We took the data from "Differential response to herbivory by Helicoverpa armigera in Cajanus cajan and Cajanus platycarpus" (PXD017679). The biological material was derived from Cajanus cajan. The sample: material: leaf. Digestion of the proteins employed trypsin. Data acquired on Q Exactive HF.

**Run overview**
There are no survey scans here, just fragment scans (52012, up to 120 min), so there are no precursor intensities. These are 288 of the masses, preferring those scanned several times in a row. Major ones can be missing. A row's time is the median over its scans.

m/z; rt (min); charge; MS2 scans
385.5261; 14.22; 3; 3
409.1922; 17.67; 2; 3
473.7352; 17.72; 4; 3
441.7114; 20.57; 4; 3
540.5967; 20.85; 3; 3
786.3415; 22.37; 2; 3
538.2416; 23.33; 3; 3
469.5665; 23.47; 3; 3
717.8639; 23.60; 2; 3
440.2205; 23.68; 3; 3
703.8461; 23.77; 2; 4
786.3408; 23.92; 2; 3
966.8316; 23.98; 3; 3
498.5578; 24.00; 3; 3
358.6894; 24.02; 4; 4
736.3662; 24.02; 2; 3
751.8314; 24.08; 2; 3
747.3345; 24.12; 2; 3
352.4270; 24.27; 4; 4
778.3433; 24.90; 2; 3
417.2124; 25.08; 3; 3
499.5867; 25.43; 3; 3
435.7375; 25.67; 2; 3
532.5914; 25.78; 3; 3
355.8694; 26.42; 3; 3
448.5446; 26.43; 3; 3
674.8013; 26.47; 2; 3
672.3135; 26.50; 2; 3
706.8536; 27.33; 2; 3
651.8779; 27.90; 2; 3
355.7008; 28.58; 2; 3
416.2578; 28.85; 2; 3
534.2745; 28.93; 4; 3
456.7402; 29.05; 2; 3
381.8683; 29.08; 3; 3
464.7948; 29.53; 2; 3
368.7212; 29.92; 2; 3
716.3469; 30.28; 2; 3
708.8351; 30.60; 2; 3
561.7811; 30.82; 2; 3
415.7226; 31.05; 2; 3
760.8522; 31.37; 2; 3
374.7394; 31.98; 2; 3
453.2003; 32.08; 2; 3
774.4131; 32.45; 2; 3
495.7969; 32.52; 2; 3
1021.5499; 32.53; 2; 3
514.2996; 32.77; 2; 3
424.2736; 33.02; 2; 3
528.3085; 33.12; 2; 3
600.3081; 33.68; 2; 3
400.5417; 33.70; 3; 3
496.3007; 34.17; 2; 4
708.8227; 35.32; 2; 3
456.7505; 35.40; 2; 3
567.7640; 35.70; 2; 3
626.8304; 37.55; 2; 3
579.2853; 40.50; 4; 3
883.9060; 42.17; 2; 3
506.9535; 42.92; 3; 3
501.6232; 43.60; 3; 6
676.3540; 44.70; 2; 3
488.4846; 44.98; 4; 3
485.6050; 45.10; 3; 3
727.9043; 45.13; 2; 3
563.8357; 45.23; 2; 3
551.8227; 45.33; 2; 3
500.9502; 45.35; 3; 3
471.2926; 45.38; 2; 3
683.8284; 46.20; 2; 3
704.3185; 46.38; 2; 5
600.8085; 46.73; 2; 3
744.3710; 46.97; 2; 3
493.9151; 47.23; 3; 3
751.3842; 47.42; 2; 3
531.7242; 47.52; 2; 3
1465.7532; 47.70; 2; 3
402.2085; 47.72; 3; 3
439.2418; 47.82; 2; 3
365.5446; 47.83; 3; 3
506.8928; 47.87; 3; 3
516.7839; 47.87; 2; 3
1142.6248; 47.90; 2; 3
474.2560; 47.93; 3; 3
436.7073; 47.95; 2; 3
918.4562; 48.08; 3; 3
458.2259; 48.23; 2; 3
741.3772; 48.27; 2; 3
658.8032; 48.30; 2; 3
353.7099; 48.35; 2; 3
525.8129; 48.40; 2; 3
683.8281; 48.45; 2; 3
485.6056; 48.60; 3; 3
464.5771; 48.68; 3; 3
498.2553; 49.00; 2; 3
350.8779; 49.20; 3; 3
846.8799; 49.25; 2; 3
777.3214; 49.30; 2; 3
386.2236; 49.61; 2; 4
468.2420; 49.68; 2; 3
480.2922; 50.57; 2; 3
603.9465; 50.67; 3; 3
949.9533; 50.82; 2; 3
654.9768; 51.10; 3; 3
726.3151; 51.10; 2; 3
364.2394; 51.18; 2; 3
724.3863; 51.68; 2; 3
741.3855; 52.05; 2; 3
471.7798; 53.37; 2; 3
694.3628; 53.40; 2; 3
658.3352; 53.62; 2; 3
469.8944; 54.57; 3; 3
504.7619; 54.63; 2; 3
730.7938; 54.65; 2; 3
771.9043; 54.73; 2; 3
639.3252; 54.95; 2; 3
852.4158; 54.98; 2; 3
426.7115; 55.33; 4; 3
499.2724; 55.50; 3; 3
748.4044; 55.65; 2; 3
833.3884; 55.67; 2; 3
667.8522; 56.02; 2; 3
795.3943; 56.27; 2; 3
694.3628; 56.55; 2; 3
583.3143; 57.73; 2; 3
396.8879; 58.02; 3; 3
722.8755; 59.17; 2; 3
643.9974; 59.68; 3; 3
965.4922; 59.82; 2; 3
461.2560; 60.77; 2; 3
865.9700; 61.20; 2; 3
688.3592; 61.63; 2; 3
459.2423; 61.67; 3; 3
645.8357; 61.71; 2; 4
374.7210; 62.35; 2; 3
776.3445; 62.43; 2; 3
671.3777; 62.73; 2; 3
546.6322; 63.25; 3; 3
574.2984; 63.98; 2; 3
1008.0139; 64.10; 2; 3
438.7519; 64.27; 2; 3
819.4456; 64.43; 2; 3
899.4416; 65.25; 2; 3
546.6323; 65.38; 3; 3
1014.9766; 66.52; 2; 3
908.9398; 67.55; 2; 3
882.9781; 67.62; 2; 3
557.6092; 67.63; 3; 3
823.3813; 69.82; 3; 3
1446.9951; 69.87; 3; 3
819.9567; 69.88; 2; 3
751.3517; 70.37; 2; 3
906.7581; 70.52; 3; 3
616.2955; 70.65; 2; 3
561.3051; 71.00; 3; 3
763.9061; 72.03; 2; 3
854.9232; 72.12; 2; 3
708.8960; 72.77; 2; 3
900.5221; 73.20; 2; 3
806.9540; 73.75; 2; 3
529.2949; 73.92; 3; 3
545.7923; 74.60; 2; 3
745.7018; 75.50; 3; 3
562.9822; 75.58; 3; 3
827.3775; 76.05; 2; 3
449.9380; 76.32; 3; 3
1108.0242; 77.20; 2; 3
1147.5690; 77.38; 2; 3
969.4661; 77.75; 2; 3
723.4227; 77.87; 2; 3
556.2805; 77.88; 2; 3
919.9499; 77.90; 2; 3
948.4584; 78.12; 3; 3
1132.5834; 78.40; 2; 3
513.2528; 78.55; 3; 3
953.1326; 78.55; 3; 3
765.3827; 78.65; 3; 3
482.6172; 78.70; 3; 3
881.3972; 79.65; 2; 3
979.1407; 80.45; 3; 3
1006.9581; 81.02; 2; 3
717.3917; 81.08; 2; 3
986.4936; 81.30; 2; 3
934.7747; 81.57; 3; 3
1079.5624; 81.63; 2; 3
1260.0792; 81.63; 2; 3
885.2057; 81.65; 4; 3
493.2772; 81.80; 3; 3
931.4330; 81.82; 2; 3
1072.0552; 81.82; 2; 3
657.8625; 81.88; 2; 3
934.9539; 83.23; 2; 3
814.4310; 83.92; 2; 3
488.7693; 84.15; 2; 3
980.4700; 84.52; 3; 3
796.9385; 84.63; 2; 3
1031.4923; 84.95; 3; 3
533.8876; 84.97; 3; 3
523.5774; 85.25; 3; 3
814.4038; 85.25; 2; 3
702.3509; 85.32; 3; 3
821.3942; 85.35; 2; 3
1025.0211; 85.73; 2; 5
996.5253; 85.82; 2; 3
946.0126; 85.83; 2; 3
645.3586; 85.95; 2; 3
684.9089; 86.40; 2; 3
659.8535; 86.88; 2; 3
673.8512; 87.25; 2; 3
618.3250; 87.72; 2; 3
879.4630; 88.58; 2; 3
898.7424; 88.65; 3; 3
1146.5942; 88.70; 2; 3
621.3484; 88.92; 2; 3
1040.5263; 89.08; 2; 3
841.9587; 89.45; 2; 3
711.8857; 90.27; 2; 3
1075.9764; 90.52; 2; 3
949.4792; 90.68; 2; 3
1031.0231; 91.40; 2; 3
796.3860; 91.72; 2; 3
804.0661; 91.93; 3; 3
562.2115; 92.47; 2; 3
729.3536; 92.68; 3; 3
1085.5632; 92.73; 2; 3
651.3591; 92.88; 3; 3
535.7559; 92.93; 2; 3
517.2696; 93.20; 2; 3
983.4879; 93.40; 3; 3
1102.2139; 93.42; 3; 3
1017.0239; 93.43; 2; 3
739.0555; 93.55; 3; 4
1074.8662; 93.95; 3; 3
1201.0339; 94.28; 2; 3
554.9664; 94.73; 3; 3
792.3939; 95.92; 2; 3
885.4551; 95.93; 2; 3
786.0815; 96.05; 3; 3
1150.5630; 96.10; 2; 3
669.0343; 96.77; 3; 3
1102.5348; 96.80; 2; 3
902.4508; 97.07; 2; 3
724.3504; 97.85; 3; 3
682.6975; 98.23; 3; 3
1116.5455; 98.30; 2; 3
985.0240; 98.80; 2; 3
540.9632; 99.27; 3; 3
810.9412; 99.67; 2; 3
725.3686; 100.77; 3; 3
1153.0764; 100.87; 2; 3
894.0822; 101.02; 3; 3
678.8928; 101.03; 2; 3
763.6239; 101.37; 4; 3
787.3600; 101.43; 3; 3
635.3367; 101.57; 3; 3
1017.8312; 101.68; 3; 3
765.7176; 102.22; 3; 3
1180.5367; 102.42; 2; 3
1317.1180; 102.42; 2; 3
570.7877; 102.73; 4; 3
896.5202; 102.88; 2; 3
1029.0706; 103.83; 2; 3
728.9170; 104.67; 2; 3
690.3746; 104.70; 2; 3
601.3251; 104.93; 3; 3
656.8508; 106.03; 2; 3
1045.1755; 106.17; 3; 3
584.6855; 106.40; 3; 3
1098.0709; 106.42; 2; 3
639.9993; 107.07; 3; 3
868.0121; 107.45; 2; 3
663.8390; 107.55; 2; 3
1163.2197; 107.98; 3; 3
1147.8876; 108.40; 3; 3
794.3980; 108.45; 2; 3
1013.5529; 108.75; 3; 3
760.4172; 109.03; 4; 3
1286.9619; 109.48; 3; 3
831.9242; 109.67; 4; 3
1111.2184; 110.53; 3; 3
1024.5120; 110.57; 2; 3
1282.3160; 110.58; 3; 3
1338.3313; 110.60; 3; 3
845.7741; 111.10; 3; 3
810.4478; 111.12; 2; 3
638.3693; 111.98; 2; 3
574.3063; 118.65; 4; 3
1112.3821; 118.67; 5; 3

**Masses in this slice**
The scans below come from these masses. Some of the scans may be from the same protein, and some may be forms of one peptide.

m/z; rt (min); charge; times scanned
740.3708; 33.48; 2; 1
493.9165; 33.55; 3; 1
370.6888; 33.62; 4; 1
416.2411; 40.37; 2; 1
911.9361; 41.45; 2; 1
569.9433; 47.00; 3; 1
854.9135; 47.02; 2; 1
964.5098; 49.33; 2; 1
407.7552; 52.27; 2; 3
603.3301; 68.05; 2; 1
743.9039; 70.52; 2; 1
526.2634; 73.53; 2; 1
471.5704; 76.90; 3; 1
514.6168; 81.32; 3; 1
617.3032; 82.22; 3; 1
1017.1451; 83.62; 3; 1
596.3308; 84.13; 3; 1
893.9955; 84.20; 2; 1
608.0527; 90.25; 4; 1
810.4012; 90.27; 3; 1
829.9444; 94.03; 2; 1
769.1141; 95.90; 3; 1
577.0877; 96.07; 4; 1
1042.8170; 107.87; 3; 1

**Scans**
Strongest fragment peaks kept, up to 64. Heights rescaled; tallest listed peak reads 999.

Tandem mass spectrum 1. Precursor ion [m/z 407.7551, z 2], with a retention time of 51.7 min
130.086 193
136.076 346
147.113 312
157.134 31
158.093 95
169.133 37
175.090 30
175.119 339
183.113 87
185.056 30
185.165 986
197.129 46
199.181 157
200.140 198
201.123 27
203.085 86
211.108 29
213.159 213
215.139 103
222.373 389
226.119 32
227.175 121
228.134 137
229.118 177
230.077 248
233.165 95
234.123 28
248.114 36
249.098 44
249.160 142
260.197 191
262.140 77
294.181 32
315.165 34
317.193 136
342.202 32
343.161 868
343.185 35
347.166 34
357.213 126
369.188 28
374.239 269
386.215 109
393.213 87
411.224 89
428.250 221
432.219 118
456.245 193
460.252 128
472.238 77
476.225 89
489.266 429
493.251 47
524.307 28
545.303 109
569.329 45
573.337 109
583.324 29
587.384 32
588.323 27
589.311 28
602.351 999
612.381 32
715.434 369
Top hit: VLIDNIK
Confidence: probable
Not ruled out: n/a
From: Malic enzyme (KK1_021310, A0A151UCK1)
Peak labels: 130.086 y1-NH3, 147.113 y1, 185.165 a2, 199.181 int LI-CO, 200.140 int NI-CO, 201.123 int ID-CO, 213.159 b2, 227.175 int LI, 228.134 int NI, 229.118 int ID, 230.077 int DN, 260.197 y2, 342.202 int LID, 343.161 int IDN, 357.213 y3-NH3, 374.239 y3, 456.245 int LIDN, 472.238 y4-NH3, 489.266 y4, 602.351 y5, 715.434 y6

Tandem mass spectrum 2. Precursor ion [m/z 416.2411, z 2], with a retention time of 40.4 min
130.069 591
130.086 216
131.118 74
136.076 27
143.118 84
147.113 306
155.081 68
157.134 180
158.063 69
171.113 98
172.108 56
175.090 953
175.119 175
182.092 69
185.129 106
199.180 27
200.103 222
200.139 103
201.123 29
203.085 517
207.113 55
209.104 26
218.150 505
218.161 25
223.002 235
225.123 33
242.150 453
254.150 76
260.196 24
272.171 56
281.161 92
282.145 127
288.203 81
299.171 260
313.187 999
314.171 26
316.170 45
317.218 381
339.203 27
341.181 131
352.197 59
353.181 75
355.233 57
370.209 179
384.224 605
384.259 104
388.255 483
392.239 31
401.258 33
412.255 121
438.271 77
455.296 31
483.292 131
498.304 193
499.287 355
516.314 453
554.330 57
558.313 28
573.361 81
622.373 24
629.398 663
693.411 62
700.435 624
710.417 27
Top hit: MAIQAVAK
Confidence: secure
Not ruled out: n/a
From: Malic enzyme (KK1_021310, A0A151UCK1)
Peak labels: 130.086 y1-NH3, 143.118 int AV-CO, 147.113 y1, 157.134 int AI-CO, 171.113 int AV, 172.108 int QA-CO, 175.090 a2, 185.129 int AI, 200.103 int QA, 200.139 y2-H2O, 201.123 y2-NH3, 203.085 b2, 218.150 y2, 242.150 int IQ, 299.171 int QAV, 313.187 int AIQ, 316.170 b3, 317.218 y3, 370.209 int QAVA, 384.224 int AIQA, 388.255 y4, 412.255 int IQAV, 499.287 y5-NH3, 516.314 y5, 629.398 y6, 700.435 y7

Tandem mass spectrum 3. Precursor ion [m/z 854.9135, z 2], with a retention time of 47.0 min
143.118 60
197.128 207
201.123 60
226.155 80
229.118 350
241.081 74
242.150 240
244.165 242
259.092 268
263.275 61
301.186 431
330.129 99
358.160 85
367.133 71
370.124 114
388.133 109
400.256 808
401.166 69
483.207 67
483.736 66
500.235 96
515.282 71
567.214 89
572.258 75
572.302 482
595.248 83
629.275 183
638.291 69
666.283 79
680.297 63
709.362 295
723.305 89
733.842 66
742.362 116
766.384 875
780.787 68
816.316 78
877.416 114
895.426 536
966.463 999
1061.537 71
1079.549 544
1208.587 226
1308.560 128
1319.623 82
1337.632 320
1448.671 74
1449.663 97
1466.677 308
Top hit: AAVEEELAEGHGDVGPK at M+1
Confidence: secure
Not ruled out: n/a
From: Malic enzyme (KK1_021310, A0A151UCK1)
Peak labels: 201.123 int VE-CO, 226.155 y2-H2O, 229.118 int VE, 241.081 int EE-H2O, 242.150 b3, 244.165 y2, 259.092 int EE, 301.186 y3, 358.160 int VEE, 367.133 int GHGD, 370.124 int EEE-H2O, 388.133 int EEE, 400.256 y4, 483.736 y10++, 500.235 b5, 515.282 y5, 572.302 y6, 629.275 b6, 709.362 y7, 733.842 y14++, 742.362 b7, 766.384 y8, 877.416 y9-H2O, 895.426 y9, 966.463 y10, 1061.537 y11-H2O, 1079.549 y11, 1208.587 y12, 1308.560 b13, 1319.623 y13-H2O, 1337.632 y13, 1448.671 y14-H2O, 1449.663 y14-H2O iso1, 1466.677 y14

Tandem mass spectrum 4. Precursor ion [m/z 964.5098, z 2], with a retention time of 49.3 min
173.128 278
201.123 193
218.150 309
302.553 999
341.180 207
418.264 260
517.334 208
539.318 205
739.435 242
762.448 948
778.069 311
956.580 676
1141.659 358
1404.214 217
Top hit: SLENNTQGQPDKVVSLAK
Confidence: probable
Not ruled out: n/a
From: Malic enzyme (KK1_021310, A0A151UCK1)
Peak labels: 173.128 a2, 201.123 b2, 218.150 y2, 341.180 int PDK, 418.264 y4, 517.334 y5, 539.318 int PDKVV, 956.580 y9, 1141.659 y11

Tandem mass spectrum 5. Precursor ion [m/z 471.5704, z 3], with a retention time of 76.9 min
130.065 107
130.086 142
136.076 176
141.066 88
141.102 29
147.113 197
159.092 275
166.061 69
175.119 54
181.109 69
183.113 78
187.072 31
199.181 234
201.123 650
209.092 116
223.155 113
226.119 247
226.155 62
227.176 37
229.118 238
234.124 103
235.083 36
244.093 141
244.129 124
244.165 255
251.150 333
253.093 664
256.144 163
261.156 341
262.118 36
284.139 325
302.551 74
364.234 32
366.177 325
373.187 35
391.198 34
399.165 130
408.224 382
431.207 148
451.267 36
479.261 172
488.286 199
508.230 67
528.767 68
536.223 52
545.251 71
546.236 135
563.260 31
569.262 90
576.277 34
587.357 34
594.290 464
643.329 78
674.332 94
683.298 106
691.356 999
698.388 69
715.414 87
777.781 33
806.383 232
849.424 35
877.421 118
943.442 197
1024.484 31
Top hit: GADILHDPWFNK
Confidence: secure
Not ruled out: n/a
From: Malic enzyme (KK1_021310, A0A151UCK1)
Peak labels: 130.086 y1-NH3, 147.113 y1, 159.092 Imm-W, 244.093 b3, 244.129 y2-NH3, 261.156 y2, 364.234 int ILH, 366.177 int LHD, 391.198 y3-NH3, 399.165 int DPW, 408.224 y3, 431.207 int PWF, 479.261 int DILH, 528.767 y8++, 536.223 int HDPW, 545.251 int PWFN, 546.236 int DPWF, 674.332 y5-NH3, 691.356 y5, 806.383 y6, 943.442 y7

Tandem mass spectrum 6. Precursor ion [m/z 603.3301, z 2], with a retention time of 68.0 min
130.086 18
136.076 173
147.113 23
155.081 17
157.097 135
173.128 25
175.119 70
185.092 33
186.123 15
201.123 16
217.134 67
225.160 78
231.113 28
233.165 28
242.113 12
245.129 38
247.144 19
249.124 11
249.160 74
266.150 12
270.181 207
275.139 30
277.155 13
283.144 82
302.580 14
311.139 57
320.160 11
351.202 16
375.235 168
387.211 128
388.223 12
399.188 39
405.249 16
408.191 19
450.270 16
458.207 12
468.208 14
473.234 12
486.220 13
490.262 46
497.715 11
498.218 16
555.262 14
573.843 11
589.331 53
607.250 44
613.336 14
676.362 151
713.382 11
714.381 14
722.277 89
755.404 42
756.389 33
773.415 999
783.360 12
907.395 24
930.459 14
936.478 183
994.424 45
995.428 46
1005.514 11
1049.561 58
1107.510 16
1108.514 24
Top hit: GVLYPSVDSIR
Confidence: secure
Not ruled out: n/a
From: Malic enzyme (KK1_021310, A0A151UCK1)
Peak labels: 136.076 Imm-Y, 157.097 b2, 173.128 int SI-CO, 175.119 y1, 185.092 int PS, 201.123 int SI, 249.160 int LY-CO, 270.181 b3, 277.155 int LY, 375.235 y3, 387.211 y7++, 399.188 int PSVD, 473.234 y4-NH3, 486.220 int PSVDS, 490.262 y4, 589.331 y5, 676.362 y6, 755.404 y7-H2O, 756.389 y7-NH3, 773.415 y7, 936.478 y8, 1049.561 y9

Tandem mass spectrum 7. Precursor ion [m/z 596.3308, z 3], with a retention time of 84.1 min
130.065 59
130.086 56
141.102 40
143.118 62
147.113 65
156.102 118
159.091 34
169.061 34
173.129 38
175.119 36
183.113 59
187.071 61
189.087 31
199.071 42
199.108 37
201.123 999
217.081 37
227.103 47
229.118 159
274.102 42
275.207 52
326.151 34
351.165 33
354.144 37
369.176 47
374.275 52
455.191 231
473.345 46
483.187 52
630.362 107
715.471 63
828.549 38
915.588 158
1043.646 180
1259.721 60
Top hit: DIEGLSEGASIIEVVKK
Confidence: secure
Not ruled out: n/a
From: Malic enzyme (KK1_021310, A0A151UCK1)
Peak labels: 130.086 y1-NH3, 147.113 y1, 169.061 int EG-H2O, 187.071 int EG, 189.087 int SE-CO, 199.071 int SE-H2O, 201.123 a2, 217.081 int SE, 229.118 b2, 274.102 int SEG, 275.207 y2, 374.275 y3, 473.345 y4, 630.362 y12++, 715.471 y6, 828.549 y7, 915.588 y8, 1043.646 y10, 1259.721 y12

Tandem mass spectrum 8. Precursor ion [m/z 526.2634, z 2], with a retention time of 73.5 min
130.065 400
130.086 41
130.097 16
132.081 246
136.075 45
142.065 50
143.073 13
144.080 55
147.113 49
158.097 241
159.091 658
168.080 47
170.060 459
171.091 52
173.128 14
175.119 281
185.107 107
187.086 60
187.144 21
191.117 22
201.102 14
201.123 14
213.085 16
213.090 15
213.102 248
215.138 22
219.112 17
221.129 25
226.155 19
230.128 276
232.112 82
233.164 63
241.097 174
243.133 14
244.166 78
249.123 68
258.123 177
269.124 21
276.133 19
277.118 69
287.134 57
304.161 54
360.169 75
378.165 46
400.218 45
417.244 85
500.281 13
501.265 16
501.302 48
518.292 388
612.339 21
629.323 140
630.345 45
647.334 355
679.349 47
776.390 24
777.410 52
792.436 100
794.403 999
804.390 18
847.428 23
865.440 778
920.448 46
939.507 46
Top hit: WAFETLER
Confidence: secure
Not ruled out: n/a
From: Malic enzyme (KK1_021310, A0A151UCK1)
Peak labels: 159.091 Imm-W, 175.119 y1, 187.144 int TL-CO, 191.117 int AF-CO, 215.138 int TL, 219.112 int AF, 230.128 a2, 243.133 int LE, 249.123 int FE-CO, 258.123 b2, 277.118 int FE, 287.134 y2-NH3, 304.161 y2, 378.165 int FET, 400.218 y3-NH3, 417.244 y3, 500.281 y4-H2O, 501.265 y4-NH3, 518.292 y4, 629.323 y5-H2O, 647.334 y5, 776.390 y6-H2O, 794.403 y6, 847.428 y7-H2O, 865.440 y7

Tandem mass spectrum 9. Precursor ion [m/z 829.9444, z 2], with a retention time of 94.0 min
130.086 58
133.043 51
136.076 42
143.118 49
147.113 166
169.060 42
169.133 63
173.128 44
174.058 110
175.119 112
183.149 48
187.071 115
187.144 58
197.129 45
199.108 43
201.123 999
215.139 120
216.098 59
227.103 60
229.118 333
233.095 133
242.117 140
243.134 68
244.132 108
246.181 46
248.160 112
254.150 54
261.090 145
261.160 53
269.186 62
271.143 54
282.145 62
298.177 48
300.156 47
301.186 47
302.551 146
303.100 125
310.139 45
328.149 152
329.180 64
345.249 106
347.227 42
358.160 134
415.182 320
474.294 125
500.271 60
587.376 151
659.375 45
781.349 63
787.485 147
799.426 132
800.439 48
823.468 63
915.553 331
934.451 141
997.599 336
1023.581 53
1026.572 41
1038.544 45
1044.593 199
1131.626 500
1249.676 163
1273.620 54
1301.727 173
Against scan 7, the neutral mass is about 128.10 Da lighter. Shared peaks include that scan's b2 and y1. Moved by the same mass: that scan's y3 to 246.181 (y2 here), y4 to 345.249 (y3 here), y6 to 587.376 (y5 here), y8 to 787.485 (y7 here), y10 to 915.553 (y9 here).
Top hit: DIEGLSEGASIIEVVK
Confidence: secure
Not ruled out: n/a
From: Malic enzyme (KK1_021310, A0A151UCK1)
Peak labels: 130.086 y1-NH3, 147.113 y1, 169.060 int EG-H2O, 187.071 int EG, 201.123 a2, 215.139 int IE-CO, 216.098 int GAS, 229.118 b2, 243.134 int IE, 246.181 y2, 282.145 int IEG-H2O, 300.156 int IEG, 329.180 int GASI, 345.249 y3, 358.160 b3, 415.182 b4, 474.294 y4, 587.376 y5, 787.485 y7, 915.553 y9, 1026.572 y10-H2O, 1044.593 y10, 1131.626 y11, 1301.727 y13

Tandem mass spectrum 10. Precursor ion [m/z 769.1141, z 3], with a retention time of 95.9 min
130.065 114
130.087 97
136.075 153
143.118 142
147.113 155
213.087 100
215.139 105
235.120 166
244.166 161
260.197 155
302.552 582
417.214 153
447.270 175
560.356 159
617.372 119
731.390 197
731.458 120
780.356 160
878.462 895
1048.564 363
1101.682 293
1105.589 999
Top hit: VKPHVLLGLSGVGGIFNEEVLK
Confidence: probable
Not ruled out: n/a
From: Malic enzyme (KK1_021310, A0A151UCK1)
Peak labels: 130.087 y1-NH3, 147.113 y1, 235.120 int PH, 260.197 y2, 447.270 int PHVL, 560.356 int PHVLL, 617.372 int PHVLLG, 731.390 y6, 878.462 y7, 1048.564 y9, 1101.682 b11, 1105.589 y10

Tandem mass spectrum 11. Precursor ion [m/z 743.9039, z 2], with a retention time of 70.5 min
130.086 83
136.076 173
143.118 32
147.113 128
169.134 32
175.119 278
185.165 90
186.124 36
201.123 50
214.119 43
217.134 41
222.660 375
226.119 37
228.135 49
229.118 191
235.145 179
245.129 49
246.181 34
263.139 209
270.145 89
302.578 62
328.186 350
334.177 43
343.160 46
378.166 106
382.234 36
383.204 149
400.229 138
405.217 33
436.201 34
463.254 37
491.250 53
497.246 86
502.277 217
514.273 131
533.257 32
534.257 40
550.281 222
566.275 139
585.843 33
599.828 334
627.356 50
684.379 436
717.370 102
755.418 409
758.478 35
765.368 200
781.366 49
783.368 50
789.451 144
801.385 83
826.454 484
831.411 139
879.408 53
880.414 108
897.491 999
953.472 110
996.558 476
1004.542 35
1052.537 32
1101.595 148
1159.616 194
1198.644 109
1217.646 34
Top hit: LDVYVAAAGINPQR
Confidence: secure
Not ruled out: n/a
From: Malic enzyme (KK1_021310, A0A151UCK1)
Peak labels: 136.076 Imm-Y, 175.119 y1, 201.123 a2, 214.119 int AAA, 226.119 int PQ, 228.135 int IN, 229.118 b2, 235.145 int VY-CO, 263.139 int VY, 328.186 b3, 334.177 int YVA, 378.166 int DVY, 383.204 y3-NH3, 400.229 y3, 405.217 y8-NH3++, 463.254 a4, 491.250 b4, 497.246 y4-NH3, 514.273 y4, 627.356 y5, 684.379 y6, 755.418 y7, 826.454 y8, 897.491 y9, 996.558 y10, 1159.616 y11

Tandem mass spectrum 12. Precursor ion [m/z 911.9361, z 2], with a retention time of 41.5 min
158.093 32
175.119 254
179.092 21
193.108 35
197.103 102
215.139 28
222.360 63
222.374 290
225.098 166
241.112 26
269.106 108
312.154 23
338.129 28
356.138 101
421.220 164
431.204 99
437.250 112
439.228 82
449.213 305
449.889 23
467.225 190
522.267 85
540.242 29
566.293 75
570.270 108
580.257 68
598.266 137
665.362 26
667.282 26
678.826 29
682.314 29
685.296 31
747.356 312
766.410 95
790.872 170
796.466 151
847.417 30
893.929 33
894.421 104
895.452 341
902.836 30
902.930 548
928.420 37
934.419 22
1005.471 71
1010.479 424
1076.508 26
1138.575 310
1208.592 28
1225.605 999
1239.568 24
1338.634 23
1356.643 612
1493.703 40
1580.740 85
Top hit: ELSHMSKDETVEYVR
Confidence: secure
Not ruled out: n/a
From: Malic enzyme (KK1_021310, A0A151UCK1)
Peak labels: 158.093 y1-NH3, 175.119 y1, 197.103 int SH-CO, 215.139 a2, 225.098 int SH, 241.112 int HM-CO, 269.106 int HM, 312.154 b3-H2O, 338.129 int SHM-H2O, 356.138 int SHM, 437.250 y3, 439.228 y7-H2O++, 449.213 b4-H2O, 467.225 b4, 566.293 y4, 570.270 a5, 580.257 b5-H2O, 598.266 b5, 665.362 y5, 667.282 b6-H2O, 678.826 y11++, 685.296 b6, 747.356 y12++, 766.410 y6, 790.872 y13++, 847.417 y14++, 895.452 y7, 902.930 parent-H2O++, 928.420 b8, 1010.479 y8, 1138.575 y9, 1225.605 y10, 1239.568 b11-H2O, 1338.634 y11-H2O, 1356.643 y11, 1493.703 y12, 1580.740 y13

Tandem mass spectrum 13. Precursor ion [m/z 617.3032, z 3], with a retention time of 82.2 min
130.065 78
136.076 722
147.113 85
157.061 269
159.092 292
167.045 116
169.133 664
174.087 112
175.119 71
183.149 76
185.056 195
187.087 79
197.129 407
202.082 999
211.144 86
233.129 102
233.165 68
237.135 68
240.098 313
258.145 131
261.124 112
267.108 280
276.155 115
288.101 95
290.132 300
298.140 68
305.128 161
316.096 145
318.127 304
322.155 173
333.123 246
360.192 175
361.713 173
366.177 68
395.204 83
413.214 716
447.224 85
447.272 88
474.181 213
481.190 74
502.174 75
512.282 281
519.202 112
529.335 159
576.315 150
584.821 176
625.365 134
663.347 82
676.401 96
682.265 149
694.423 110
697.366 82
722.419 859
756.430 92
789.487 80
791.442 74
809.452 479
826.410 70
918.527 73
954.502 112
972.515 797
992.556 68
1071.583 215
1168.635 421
Top hit: SNMWYPVYSPLVHEK
Confidence: secure
Not ruled out: n/a
From: Malic enzyme (KK1_021310, A0A151UCK1)
Peak labels: 136.076 Imm-Y, 147.113 y1, 159.092 Imm-W, 169.133 int PV-CO, 174.087 a2, 183.149 int PL-CO, 185.056 b2-NH3, 197.129 int PV, 202.082 b2, 211.144 int PL, 233.129 int YP-CO, 237.135 int VH, 258.145 y2-H2O, 261.124 int YP, 267.108 int HE, 276.155 y2, 290.132 int MW-CO, 305.128 a3, 316.096 b3-NH3, 318.127 int MW, 333.123 b3, 360.192 int YPV, 361.713 y6++, 366.177 int VHE, 395.204 y3-H2O, 413.214 y3, 447.224 int PVYS, 447.272 int PLVH, 481.190 int MWY, 502.174 b4-NH3, 512.282 y4, 519.202 b4, 576.315 int PLVHE, 584.821 y10++, 625.365 y5, 682.265 b5, 722.419 y6, 791.442 y7-H2O, 809.452 y7, 954.502 y8-H2O, 972.515 y8, 1071.583 y9, 1168.635 y10

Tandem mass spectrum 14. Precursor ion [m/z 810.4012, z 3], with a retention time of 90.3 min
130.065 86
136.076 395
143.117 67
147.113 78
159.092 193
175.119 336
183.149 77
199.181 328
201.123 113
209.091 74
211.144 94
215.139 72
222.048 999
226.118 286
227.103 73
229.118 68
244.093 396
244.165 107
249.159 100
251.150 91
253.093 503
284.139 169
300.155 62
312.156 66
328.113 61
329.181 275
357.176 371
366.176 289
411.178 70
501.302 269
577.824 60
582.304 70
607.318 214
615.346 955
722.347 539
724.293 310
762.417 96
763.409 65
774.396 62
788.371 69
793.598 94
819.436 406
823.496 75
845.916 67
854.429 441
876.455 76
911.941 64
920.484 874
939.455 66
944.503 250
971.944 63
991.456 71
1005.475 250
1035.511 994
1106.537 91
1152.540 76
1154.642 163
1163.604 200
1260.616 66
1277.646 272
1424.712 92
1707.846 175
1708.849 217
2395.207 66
Against scan 5, this peptide measures about 1016.49 Da heavier. Recurring here: that scan's b3. Shifted by that mass: scan 5's y1 to 1163.604 (y10 here), y2 to 1277.646 (y11 here), y3 to 1424.712 (y12 here), y5 to 1707.846 (y14 here).
Top hit: GADILHDPWFNKDTGFPLTER
Confidence: secure
Not ruled out: n/a
From: Malic enzyme (KK1_021310, A0A151UCK1)
Peak labels: 159.092 Imm-W, 175.119 y1, 183.149 int PL-CO, 201.123 int DI-CO, 211.144 int PL, 215.139 int LT, 229.118 int DI, 244.093 b3, 251.150 int LH, 253.093 int HD, 284.139 int PW, 300.155 int ADI, 329.181 a4, 357.176 b4, 366.176 int LHD, 582.304 y10++, 607.318 b6, 615.346 y5, 722.347 b7, 762.417 y6, 788.371 int PWFNKD, 819.436 y7, 845.916 y14-NH3++, 854.429 y14++, 911.941 y15++, 920.484 y8, 1005.475 b9, 1035.511 y9, 1152.540 b10, 1163.604 y10, 1260.616 y11-NH3, 1277.646 y11, 1424.712 y12, 1707.846 y14, 1708.849 y14 iso1

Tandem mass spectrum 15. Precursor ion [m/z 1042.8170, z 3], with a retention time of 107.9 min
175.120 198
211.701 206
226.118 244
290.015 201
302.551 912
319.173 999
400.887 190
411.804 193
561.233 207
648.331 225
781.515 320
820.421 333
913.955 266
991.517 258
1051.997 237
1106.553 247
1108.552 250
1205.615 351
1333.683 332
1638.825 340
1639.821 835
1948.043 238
Top hit: DKGEMMSMIYNWPAHQVDMIVLTDGSR at M+2
Confidence: uncertain
Not ruled out: DKGEMMSMIYN[+0.9840]WPAHQVDMIVLTDGSR at M+1 [outside chance]; DKGEMMSMIYNWPAHQ[+0.9840]VDMIVLTDGSR at M+1 [outside chance]
From: Malic enzyme (KK1_021310, A0A151UCK1)
Peak labels for the first candidate: 175.120 y1, 226.118 b2-H2O, 319.173 y3, 561.233 b5, 648.331 y6, 991.517 y9, 1106.553 y10, 1205.615 y11, 1333.683 y12, 1638.825 y15, 1639.821 y15 iso1

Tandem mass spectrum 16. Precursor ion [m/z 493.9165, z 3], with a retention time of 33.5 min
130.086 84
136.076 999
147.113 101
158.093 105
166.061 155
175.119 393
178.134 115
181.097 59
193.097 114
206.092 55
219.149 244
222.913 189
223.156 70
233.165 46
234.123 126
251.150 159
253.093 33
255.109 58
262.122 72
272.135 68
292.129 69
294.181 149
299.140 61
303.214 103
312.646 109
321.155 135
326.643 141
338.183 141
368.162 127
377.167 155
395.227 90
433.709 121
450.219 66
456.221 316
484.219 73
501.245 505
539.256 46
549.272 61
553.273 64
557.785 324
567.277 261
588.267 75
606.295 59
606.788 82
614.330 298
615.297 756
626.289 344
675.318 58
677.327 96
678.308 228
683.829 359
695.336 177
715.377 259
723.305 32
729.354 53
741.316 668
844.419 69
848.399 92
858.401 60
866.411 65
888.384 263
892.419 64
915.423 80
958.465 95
Top hit: LHDRNETLYYR
Confidence: secure
Not ruled out: n/a
From: Malic enzyme (KK1_021310, A0A151UCK1)
Peak labels: 136.076 Imm-Y, 158.093 y1-NH3, 175.119 y1, 223.156 a2, 251.150 b2, 253.093 int HD, 272.135 int DR, 321.155 y2-NH3, 338.183 y2, 433.709 b7++, 456.221 y10+++, 484.219 y3-NH3, 501.245 y3, 549.272 y8-NH3++, 557.785 y8++, 606.295 y9-H2O++, 606.788 y9-NH3++, 614.330 y4, 615.297 y9++, 675.318 y10-NH3++, 683.829 y10++, 715.377 y5, 844.419 y6, 848.399 b7-H2O, 866.411 b7, 958.465 y7

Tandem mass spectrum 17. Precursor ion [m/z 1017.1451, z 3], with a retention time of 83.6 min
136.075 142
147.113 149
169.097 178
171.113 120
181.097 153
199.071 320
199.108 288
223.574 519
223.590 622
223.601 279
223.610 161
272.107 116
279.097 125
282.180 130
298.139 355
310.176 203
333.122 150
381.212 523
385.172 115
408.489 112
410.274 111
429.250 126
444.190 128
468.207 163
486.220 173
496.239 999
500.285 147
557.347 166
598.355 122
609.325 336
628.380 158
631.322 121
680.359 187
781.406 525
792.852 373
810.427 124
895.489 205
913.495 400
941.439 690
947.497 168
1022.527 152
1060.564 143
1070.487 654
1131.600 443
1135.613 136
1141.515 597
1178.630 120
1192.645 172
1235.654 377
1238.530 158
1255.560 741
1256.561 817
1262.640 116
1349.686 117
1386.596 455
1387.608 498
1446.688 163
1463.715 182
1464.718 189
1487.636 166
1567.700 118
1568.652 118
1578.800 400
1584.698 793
Top hit: ESVSTKPAIFAMSNPTMNAEC[+57.0215]TAIDAYK at M+2
Confidence: secure
Not ruled out: n/a
From: Malic enzyme (KK1_021310, A0A151UCK1)
Peak labels: 136.075 Imm-Y, 147.113 y1, 169.097 int PA, 171.113 int PT-CO, 181.097 int PT-H2O, 199.071 b2-H2O, 199.108 int PT, 282.180 int PAI, 298.139 b3-H2O, 310.176 y2, 333.122 int MSN, 381.212 y3, 385.172 b4-H2O, 410.274 int KPAI, 429.250 int PAIF, 444.190 int NPTM, 486.220 b5-H2O, 496.239 y4, 500.285 int PAIFA, 609.325 y5, 631.322 int PAIFAM, 680.359 y6, 781.406 y7, 792.852 y14++, 895.489 b9-H2O, 913.495 b9, 941.439 y8, 1060.564 b10, 1070.487 y9, 1131.600 b11, 1141.515 y10, 1238.530 y11-NH3, 1255.560 y11, 1256.561 y11 iso1, 1262.640 b12, 1386.596 y12, 1387.608 y12 iso1, 1446.688 b14-NH3, 1463.715 b14, 1464.718 b14 iso1, 1487.636 y13, 1584.698 y14

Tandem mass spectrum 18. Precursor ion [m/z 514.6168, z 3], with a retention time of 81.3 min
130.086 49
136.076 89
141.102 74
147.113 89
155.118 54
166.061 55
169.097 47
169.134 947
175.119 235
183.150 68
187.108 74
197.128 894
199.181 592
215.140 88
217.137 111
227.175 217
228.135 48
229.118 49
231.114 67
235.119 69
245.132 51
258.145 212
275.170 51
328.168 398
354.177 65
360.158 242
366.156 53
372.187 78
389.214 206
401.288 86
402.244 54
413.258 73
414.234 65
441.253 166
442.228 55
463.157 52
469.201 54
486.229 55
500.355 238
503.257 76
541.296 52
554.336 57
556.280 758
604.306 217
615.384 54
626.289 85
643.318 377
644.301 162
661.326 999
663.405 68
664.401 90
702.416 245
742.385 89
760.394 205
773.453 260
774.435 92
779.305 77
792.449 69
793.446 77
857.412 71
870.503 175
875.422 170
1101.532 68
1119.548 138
Top hit: ILPVMLDVGTNNQK
Confidence: secure
Not ruled out: n/a
From: Malic enzyme (KK1_021310, A0A151UCK1)
Peak labels: 130.086 y1-NH3, 147.113 y1, 199.181 a2, 227.175 b2, 258.145 y2-NH3, 275.170 y2, 328.168 int PVM, 360.158 int MLD, 372.187 y3-NH3, 389.214 y3, 441.253 int LPVM, 486.229 y4-NH3, 503.257 y4, 554.336 b5, 556.280 int PVMLD, 604.306 y5, 643.318 y6-H2O, 644.301 y6-NH3, 661.326 y6, 742.385 y7-H2O, 760.394 y7, 857.412 y8-H2O, 875.422 y8, 1101.532 y10-H2O, 1119.548 y10

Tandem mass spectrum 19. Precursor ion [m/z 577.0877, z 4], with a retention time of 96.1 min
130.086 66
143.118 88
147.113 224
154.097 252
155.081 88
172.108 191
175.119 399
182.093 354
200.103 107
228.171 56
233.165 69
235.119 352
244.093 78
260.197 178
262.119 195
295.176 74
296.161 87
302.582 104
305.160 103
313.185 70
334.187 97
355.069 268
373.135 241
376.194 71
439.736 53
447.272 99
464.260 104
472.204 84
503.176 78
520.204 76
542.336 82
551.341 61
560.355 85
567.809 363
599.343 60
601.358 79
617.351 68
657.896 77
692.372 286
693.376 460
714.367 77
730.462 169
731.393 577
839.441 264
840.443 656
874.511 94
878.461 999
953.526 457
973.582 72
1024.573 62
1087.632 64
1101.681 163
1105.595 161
Same neutral mass as scan 10, in a different charge state and at about the same time. The peaks in common include scan 10's b11, y1, y2, y6, y7 and y10.
Top hit: VKPHVLLGLSGVGGIFNEEVLK
Confidence: probable
Not ruled out: n/a
From: Malic enzyme (KK1_021310, A0A151UCK1)
Peak labels: 130.086 y1-NH3, 147.113 y1, 228.171 b2, 260.197 y2, 334.187 int PHV, 373.135 int NEE, 439.736 y7++, 447.272 int PHVL, 472.204 int NEEV, 520.204 int FNEE, 542.336 b11-H2O++, 551.341 b11++, 560.355 int PHVLL, 599.343 y5-H2O, 617.351 y5, 657.896 b14++, 714.367 y6-NH3, 731.393 y6, 878.461 y7, 1101.681 b11, 1105.595 y10
Likely also present: QALFDLAAFR (2+), giving 175.119 y1, 200.103 b2, 313.185 b3, 464.260 y4, 692.372 y6, 839.441 y7

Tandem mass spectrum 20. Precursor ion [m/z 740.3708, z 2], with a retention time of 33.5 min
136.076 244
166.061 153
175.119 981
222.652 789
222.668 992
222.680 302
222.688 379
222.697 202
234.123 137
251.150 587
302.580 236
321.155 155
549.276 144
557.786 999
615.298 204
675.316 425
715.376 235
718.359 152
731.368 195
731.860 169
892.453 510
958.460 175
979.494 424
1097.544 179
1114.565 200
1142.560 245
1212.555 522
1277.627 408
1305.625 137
Same neutral mass as scan 16, at another charge and at about the same time. Shared peaks include that scan's b2, y1, y5, y7, y8++ and y9++.
Top hit: LHDRNETLYYR
Confidence: secure
Not ruled out: n/a
From: Malic enzyme (KK1_021310, A0A151UCK1)
Peak labels: 136.076 Imm-Y, 175.119 y1, 251.150 b2, 321.155 y2-NH3, 549.276 y8-NH3++, 557.786 y8++, 615.298 y9++, 675.316 y10-NH3++, 715.376 y5, 731.368 parent-H2O++, 731.860 parent-NH3++, 958.460 y7, 979.494 b8, 1097.544 y8-NH3, 1114.565 y8, 1142.560 b9, 1212.555 y9-NH3, 1277.627 a10, 1305.625 b10

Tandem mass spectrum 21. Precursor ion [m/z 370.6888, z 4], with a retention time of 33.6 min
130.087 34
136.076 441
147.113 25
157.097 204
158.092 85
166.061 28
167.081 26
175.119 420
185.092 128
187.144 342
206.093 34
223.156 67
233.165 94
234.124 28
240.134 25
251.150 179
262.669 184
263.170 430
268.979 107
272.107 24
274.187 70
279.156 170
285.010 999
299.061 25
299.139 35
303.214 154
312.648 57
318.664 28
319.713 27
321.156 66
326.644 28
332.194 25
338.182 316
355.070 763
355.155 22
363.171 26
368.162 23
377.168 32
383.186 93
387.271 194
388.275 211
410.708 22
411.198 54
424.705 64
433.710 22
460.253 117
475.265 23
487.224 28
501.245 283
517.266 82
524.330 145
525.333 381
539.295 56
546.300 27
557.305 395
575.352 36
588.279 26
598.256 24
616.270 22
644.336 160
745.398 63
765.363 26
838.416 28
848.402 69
Same neutral mass as scan 16, at another charge and at about the same time. Shared peaks include that scan's b2, b7++, y1, y2 and y3.
Top hit: LHDRNETLYYR
Confidence: secure
Not ruled out: n/a
From: Malic enzyme (KK1_021310, A0A151UCK1)
Peak labels: 136.076 Imm-Y, 158.092 y1-NH3, 175.119 y1, 223.156 a2, 251.150 b2, 318.664 b5++, 321.156 y2-NH3, 338.182 y2, 383.186 b6++, 424.705 b7-H2O++, 433.710 b7++, 501.245 y3, 765.363 b6, 848.402 b7-H2O

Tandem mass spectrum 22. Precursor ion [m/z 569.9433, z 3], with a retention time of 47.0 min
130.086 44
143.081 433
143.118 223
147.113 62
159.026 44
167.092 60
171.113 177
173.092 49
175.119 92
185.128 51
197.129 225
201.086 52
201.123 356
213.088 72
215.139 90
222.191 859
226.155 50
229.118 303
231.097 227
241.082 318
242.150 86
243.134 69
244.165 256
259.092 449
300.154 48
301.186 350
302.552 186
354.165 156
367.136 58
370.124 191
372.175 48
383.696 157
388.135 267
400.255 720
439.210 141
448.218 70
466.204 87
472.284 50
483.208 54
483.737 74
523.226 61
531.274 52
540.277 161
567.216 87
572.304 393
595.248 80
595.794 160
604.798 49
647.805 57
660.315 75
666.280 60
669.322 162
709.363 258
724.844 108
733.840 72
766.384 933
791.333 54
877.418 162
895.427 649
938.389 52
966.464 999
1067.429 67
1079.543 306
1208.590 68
Top hit: AAVEEELAEGHGDVGPK
Confidence: secure
Not ruled out: n/a
From: Malic enzyme (KK1_021310, A0A151UCK1)
Peak labels: 130.086 y1-NH3, 143.081 b2, 143.118 int AV-CO, 147.113 y1, 171.113 int AV, 173.092 int AE-CO, 185.128 int LA, 201.086 int AE, 201.123 int VE-CO, 215.139 int EL-CO, 226.155 y2-H2O, 229.118 int VE, 231.097 int EE-CO, 241.082 int EE-H2O, 242.150 b3, 243.134 int EL, 244.165 y2, 259.092 int EE, 300.154 int AVE, 301.186 y3, 354.165 int EEL-H2O, 367.136 int GHGD, 370.124 int EEE-H2O, 372.175 int EEL, 383.696 y8++, 388.135 int EEE, 400.255 y4, 439.210 y9-H2O++, 448.218 y9++, 483.737 y10++, 531.274 y11-H2O++, 540.277 y11++, 572.304 y6, 595.794 y12-H2O++, 604.798 y12++, 660.315 y13-H2O++, 669.322 y13++, 709.363 y7, 733.840 y14++, 766.384 y8, 877.418 y9-H2O, 895.427 y9, 966.464 y10, 1079.543 y11, 1208.590 y12

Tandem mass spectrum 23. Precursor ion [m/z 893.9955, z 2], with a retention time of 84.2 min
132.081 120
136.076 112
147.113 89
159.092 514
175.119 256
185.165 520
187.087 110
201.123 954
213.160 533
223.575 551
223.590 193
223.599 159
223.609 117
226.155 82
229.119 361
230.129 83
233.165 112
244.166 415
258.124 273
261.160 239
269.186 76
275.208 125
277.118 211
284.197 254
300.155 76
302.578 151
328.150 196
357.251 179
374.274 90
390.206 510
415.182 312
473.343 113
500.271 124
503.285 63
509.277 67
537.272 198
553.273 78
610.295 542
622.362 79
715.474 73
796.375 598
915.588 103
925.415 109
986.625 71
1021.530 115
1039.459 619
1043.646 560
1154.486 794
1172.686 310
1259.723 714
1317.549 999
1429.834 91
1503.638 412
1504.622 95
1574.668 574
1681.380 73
The same neutral mass as scan 7, at another charge and at about the same time. Shared peaks include scan 7's y1, y2, y3, y4, y6, y8, y10 and y12.
Top hit: DIEGLSEGASIIEVVKK
Confidence: secure
Not ruled out: n/a
From: Malic enzyme (KK1_021310, A0A151UCK1)
Peak labels: 147.113 y1, 201.123 a2, 229.119 b2, 275.208 y2, 300.155 int IEG, 357.251 y3-NH3, 374.274 y3, 415.182 b4, 473.343 y4, 715.474 y6, 915.588 y8, 986.625 y9, 1043.646 y10, 1172.686 y11, 1259.723 y12, 1429.834 y14
Likely also present: VIAWYDNEWGYSQR (2+), giving 175.119 y1, 213.160 b2, 284.197 b3, 553.273 y4, 610.295 y5, 796.375 y6, 925.415 y7, 1039.459 y8, 1154.486 y9, 1317.549 y10, 1503.638 y11, 1574.668 y12

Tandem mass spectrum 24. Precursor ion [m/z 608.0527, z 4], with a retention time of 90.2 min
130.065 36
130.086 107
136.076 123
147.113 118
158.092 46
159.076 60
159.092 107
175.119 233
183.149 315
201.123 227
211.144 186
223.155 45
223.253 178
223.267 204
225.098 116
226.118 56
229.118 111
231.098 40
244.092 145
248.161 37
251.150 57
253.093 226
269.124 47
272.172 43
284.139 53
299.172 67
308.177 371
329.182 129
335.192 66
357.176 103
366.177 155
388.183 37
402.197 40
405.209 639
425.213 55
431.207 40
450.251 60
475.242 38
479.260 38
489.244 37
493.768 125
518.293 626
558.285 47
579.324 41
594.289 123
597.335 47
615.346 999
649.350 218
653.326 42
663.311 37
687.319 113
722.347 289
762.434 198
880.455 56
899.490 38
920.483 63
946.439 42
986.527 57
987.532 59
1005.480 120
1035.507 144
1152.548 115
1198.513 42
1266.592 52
Same neutral mass as scan 14, at another charge and at about the same time. The peaks in common include scan 14's b4, b7, b9, b10, y1, y5, y8 and y9.
Top hit: GADILHDPWFNKDTGFPLTER
Confidence: secure
Not ruled out: n/a
From: Malic enzyme (KK1_021310, A0A151UCK1)
Peak labels: 158.092 y1-NH3, 159.076 int TG, 159.092 Imm-W, 175.119 y1, 183.149 int PL-CO, 201.123 int DI-CO, 211.144 int PL, 223.155 int LH-CO, 225.098 int HD-CO, 229.118 int DI, 231.098 int TE, 244.092 b3, 251.150 int LH, 253.093 int HD, 284.139 int PW, 299.172 y5-H2O++, 308.177 y5++, 329.182 a4, 357.176 b4, 366.177 int LHD, 388.183 y3-NH3, 402.197 int KDTG, 405.209 y3, 431.207 int PWF, 479.260 int DILH, 518.293 y4, 597.335 y5-H2O, 615.346 y5, 722.347 b7, 920.483 y8, 1005.480 b9, 1035.507 y9, 1152.548 b10, 1266.592 b11

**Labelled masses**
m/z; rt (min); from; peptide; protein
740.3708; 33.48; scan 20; LHDRNETLYYR; Malic enzyme (A0A151UCK1)
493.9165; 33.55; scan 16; LHDRNETLYYR; Malic enzyme (A0A151UCK1)
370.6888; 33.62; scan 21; LHDRNETLYYR; Malic enzyme (A0A151UCK1)
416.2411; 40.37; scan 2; MAIQAVAK; Malic enzyme (A0A151UCK1)
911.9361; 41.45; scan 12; ELSHMSKDETVEYVR; Malic enzyme (A0A151UCK1)
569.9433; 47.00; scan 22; AAVEEELAEGHGDVGPK; Malic enzyme (A0A151UCK1)
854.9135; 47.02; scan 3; AAVEEELAEGHGDVGPK at M+1; Malic enzyme (A0A151UCK1)
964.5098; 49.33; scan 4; SLENNTQGQPDKVVSLAK; Malic enzyme (A0A151UCK1)
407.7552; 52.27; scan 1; VLIDNIK; Malic enzyme (A0A151UCK1)
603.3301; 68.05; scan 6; GVLYPSVDSIR; Malic enzyme (A0A151UCK1)
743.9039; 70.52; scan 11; LDVYVAAAGINPQR; Malic enzyme (A0A151UCK1)
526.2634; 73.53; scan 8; WAFETLER; Malic enzyme (A0A151UCK1)
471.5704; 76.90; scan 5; GADILHDPWFNK; Malic enzyme (A0A151UCK1)
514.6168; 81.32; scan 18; ILPVMLDVGTNNQK; Malic enzyme (A0A151UCK1)
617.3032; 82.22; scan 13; SNMWYPVYSPLVHEK; Malic enzyme (A0A151UCK1)
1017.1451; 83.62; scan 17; ESVSTKPAIFAMSNPTMNAEC[+57.0215]TAIDAYK at M+2; Malic enzyme (A0A151UCK1)
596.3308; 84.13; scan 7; DIEGLSEGASIIEVVKK; Malic enzyme (A0A151UCK1)
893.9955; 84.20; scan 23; DIEGLSEGASIIEVVKK; Malic enzyme (A0A151UCK1)
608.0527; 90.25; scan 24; GADILHDPWFNKDTGFPLTER; Malic enzyme (A0A151UCK1)
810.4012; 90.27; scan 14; GADILHDPWFNKDTGFPLTER; Malic enzyme (A0A151UCK1)
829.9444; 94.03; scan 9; DIEGLSEGASIIEVVK; Malic enzyme (A0A151UCK1)
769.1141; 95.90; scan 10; VKPHVLLGLSGVGGIFNEEVLK; Malic enzyme (A0A151UCK1)
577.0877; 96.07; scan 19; VKPHVLLGLSGVGGIFNEEVLK; Malic enzyme (A0A151UCK1)
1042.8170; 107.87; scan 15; DKGEMMSMIYNWPAHQVDMIVLTDGSR at M+2 (uncertain); Malic enzyme (A0A151UCK1)

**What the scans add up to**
- Scans 1, 2, 3, 4, 5, 6, 7, 8, 9, 10, 11, 12, 13, 14, 15, 16, 17, 18, 19, 20, 21, 22, 23 and 24: 18 peptides of Malic enzyme (KK1_021310, A0A151UCK1). These scans cover residues 33-53, 82-99, 106-123, 157-183, 202-229, 278-285, 342-349, 391-429, 433-460, 535-545 and 558-604 of its 604 residues.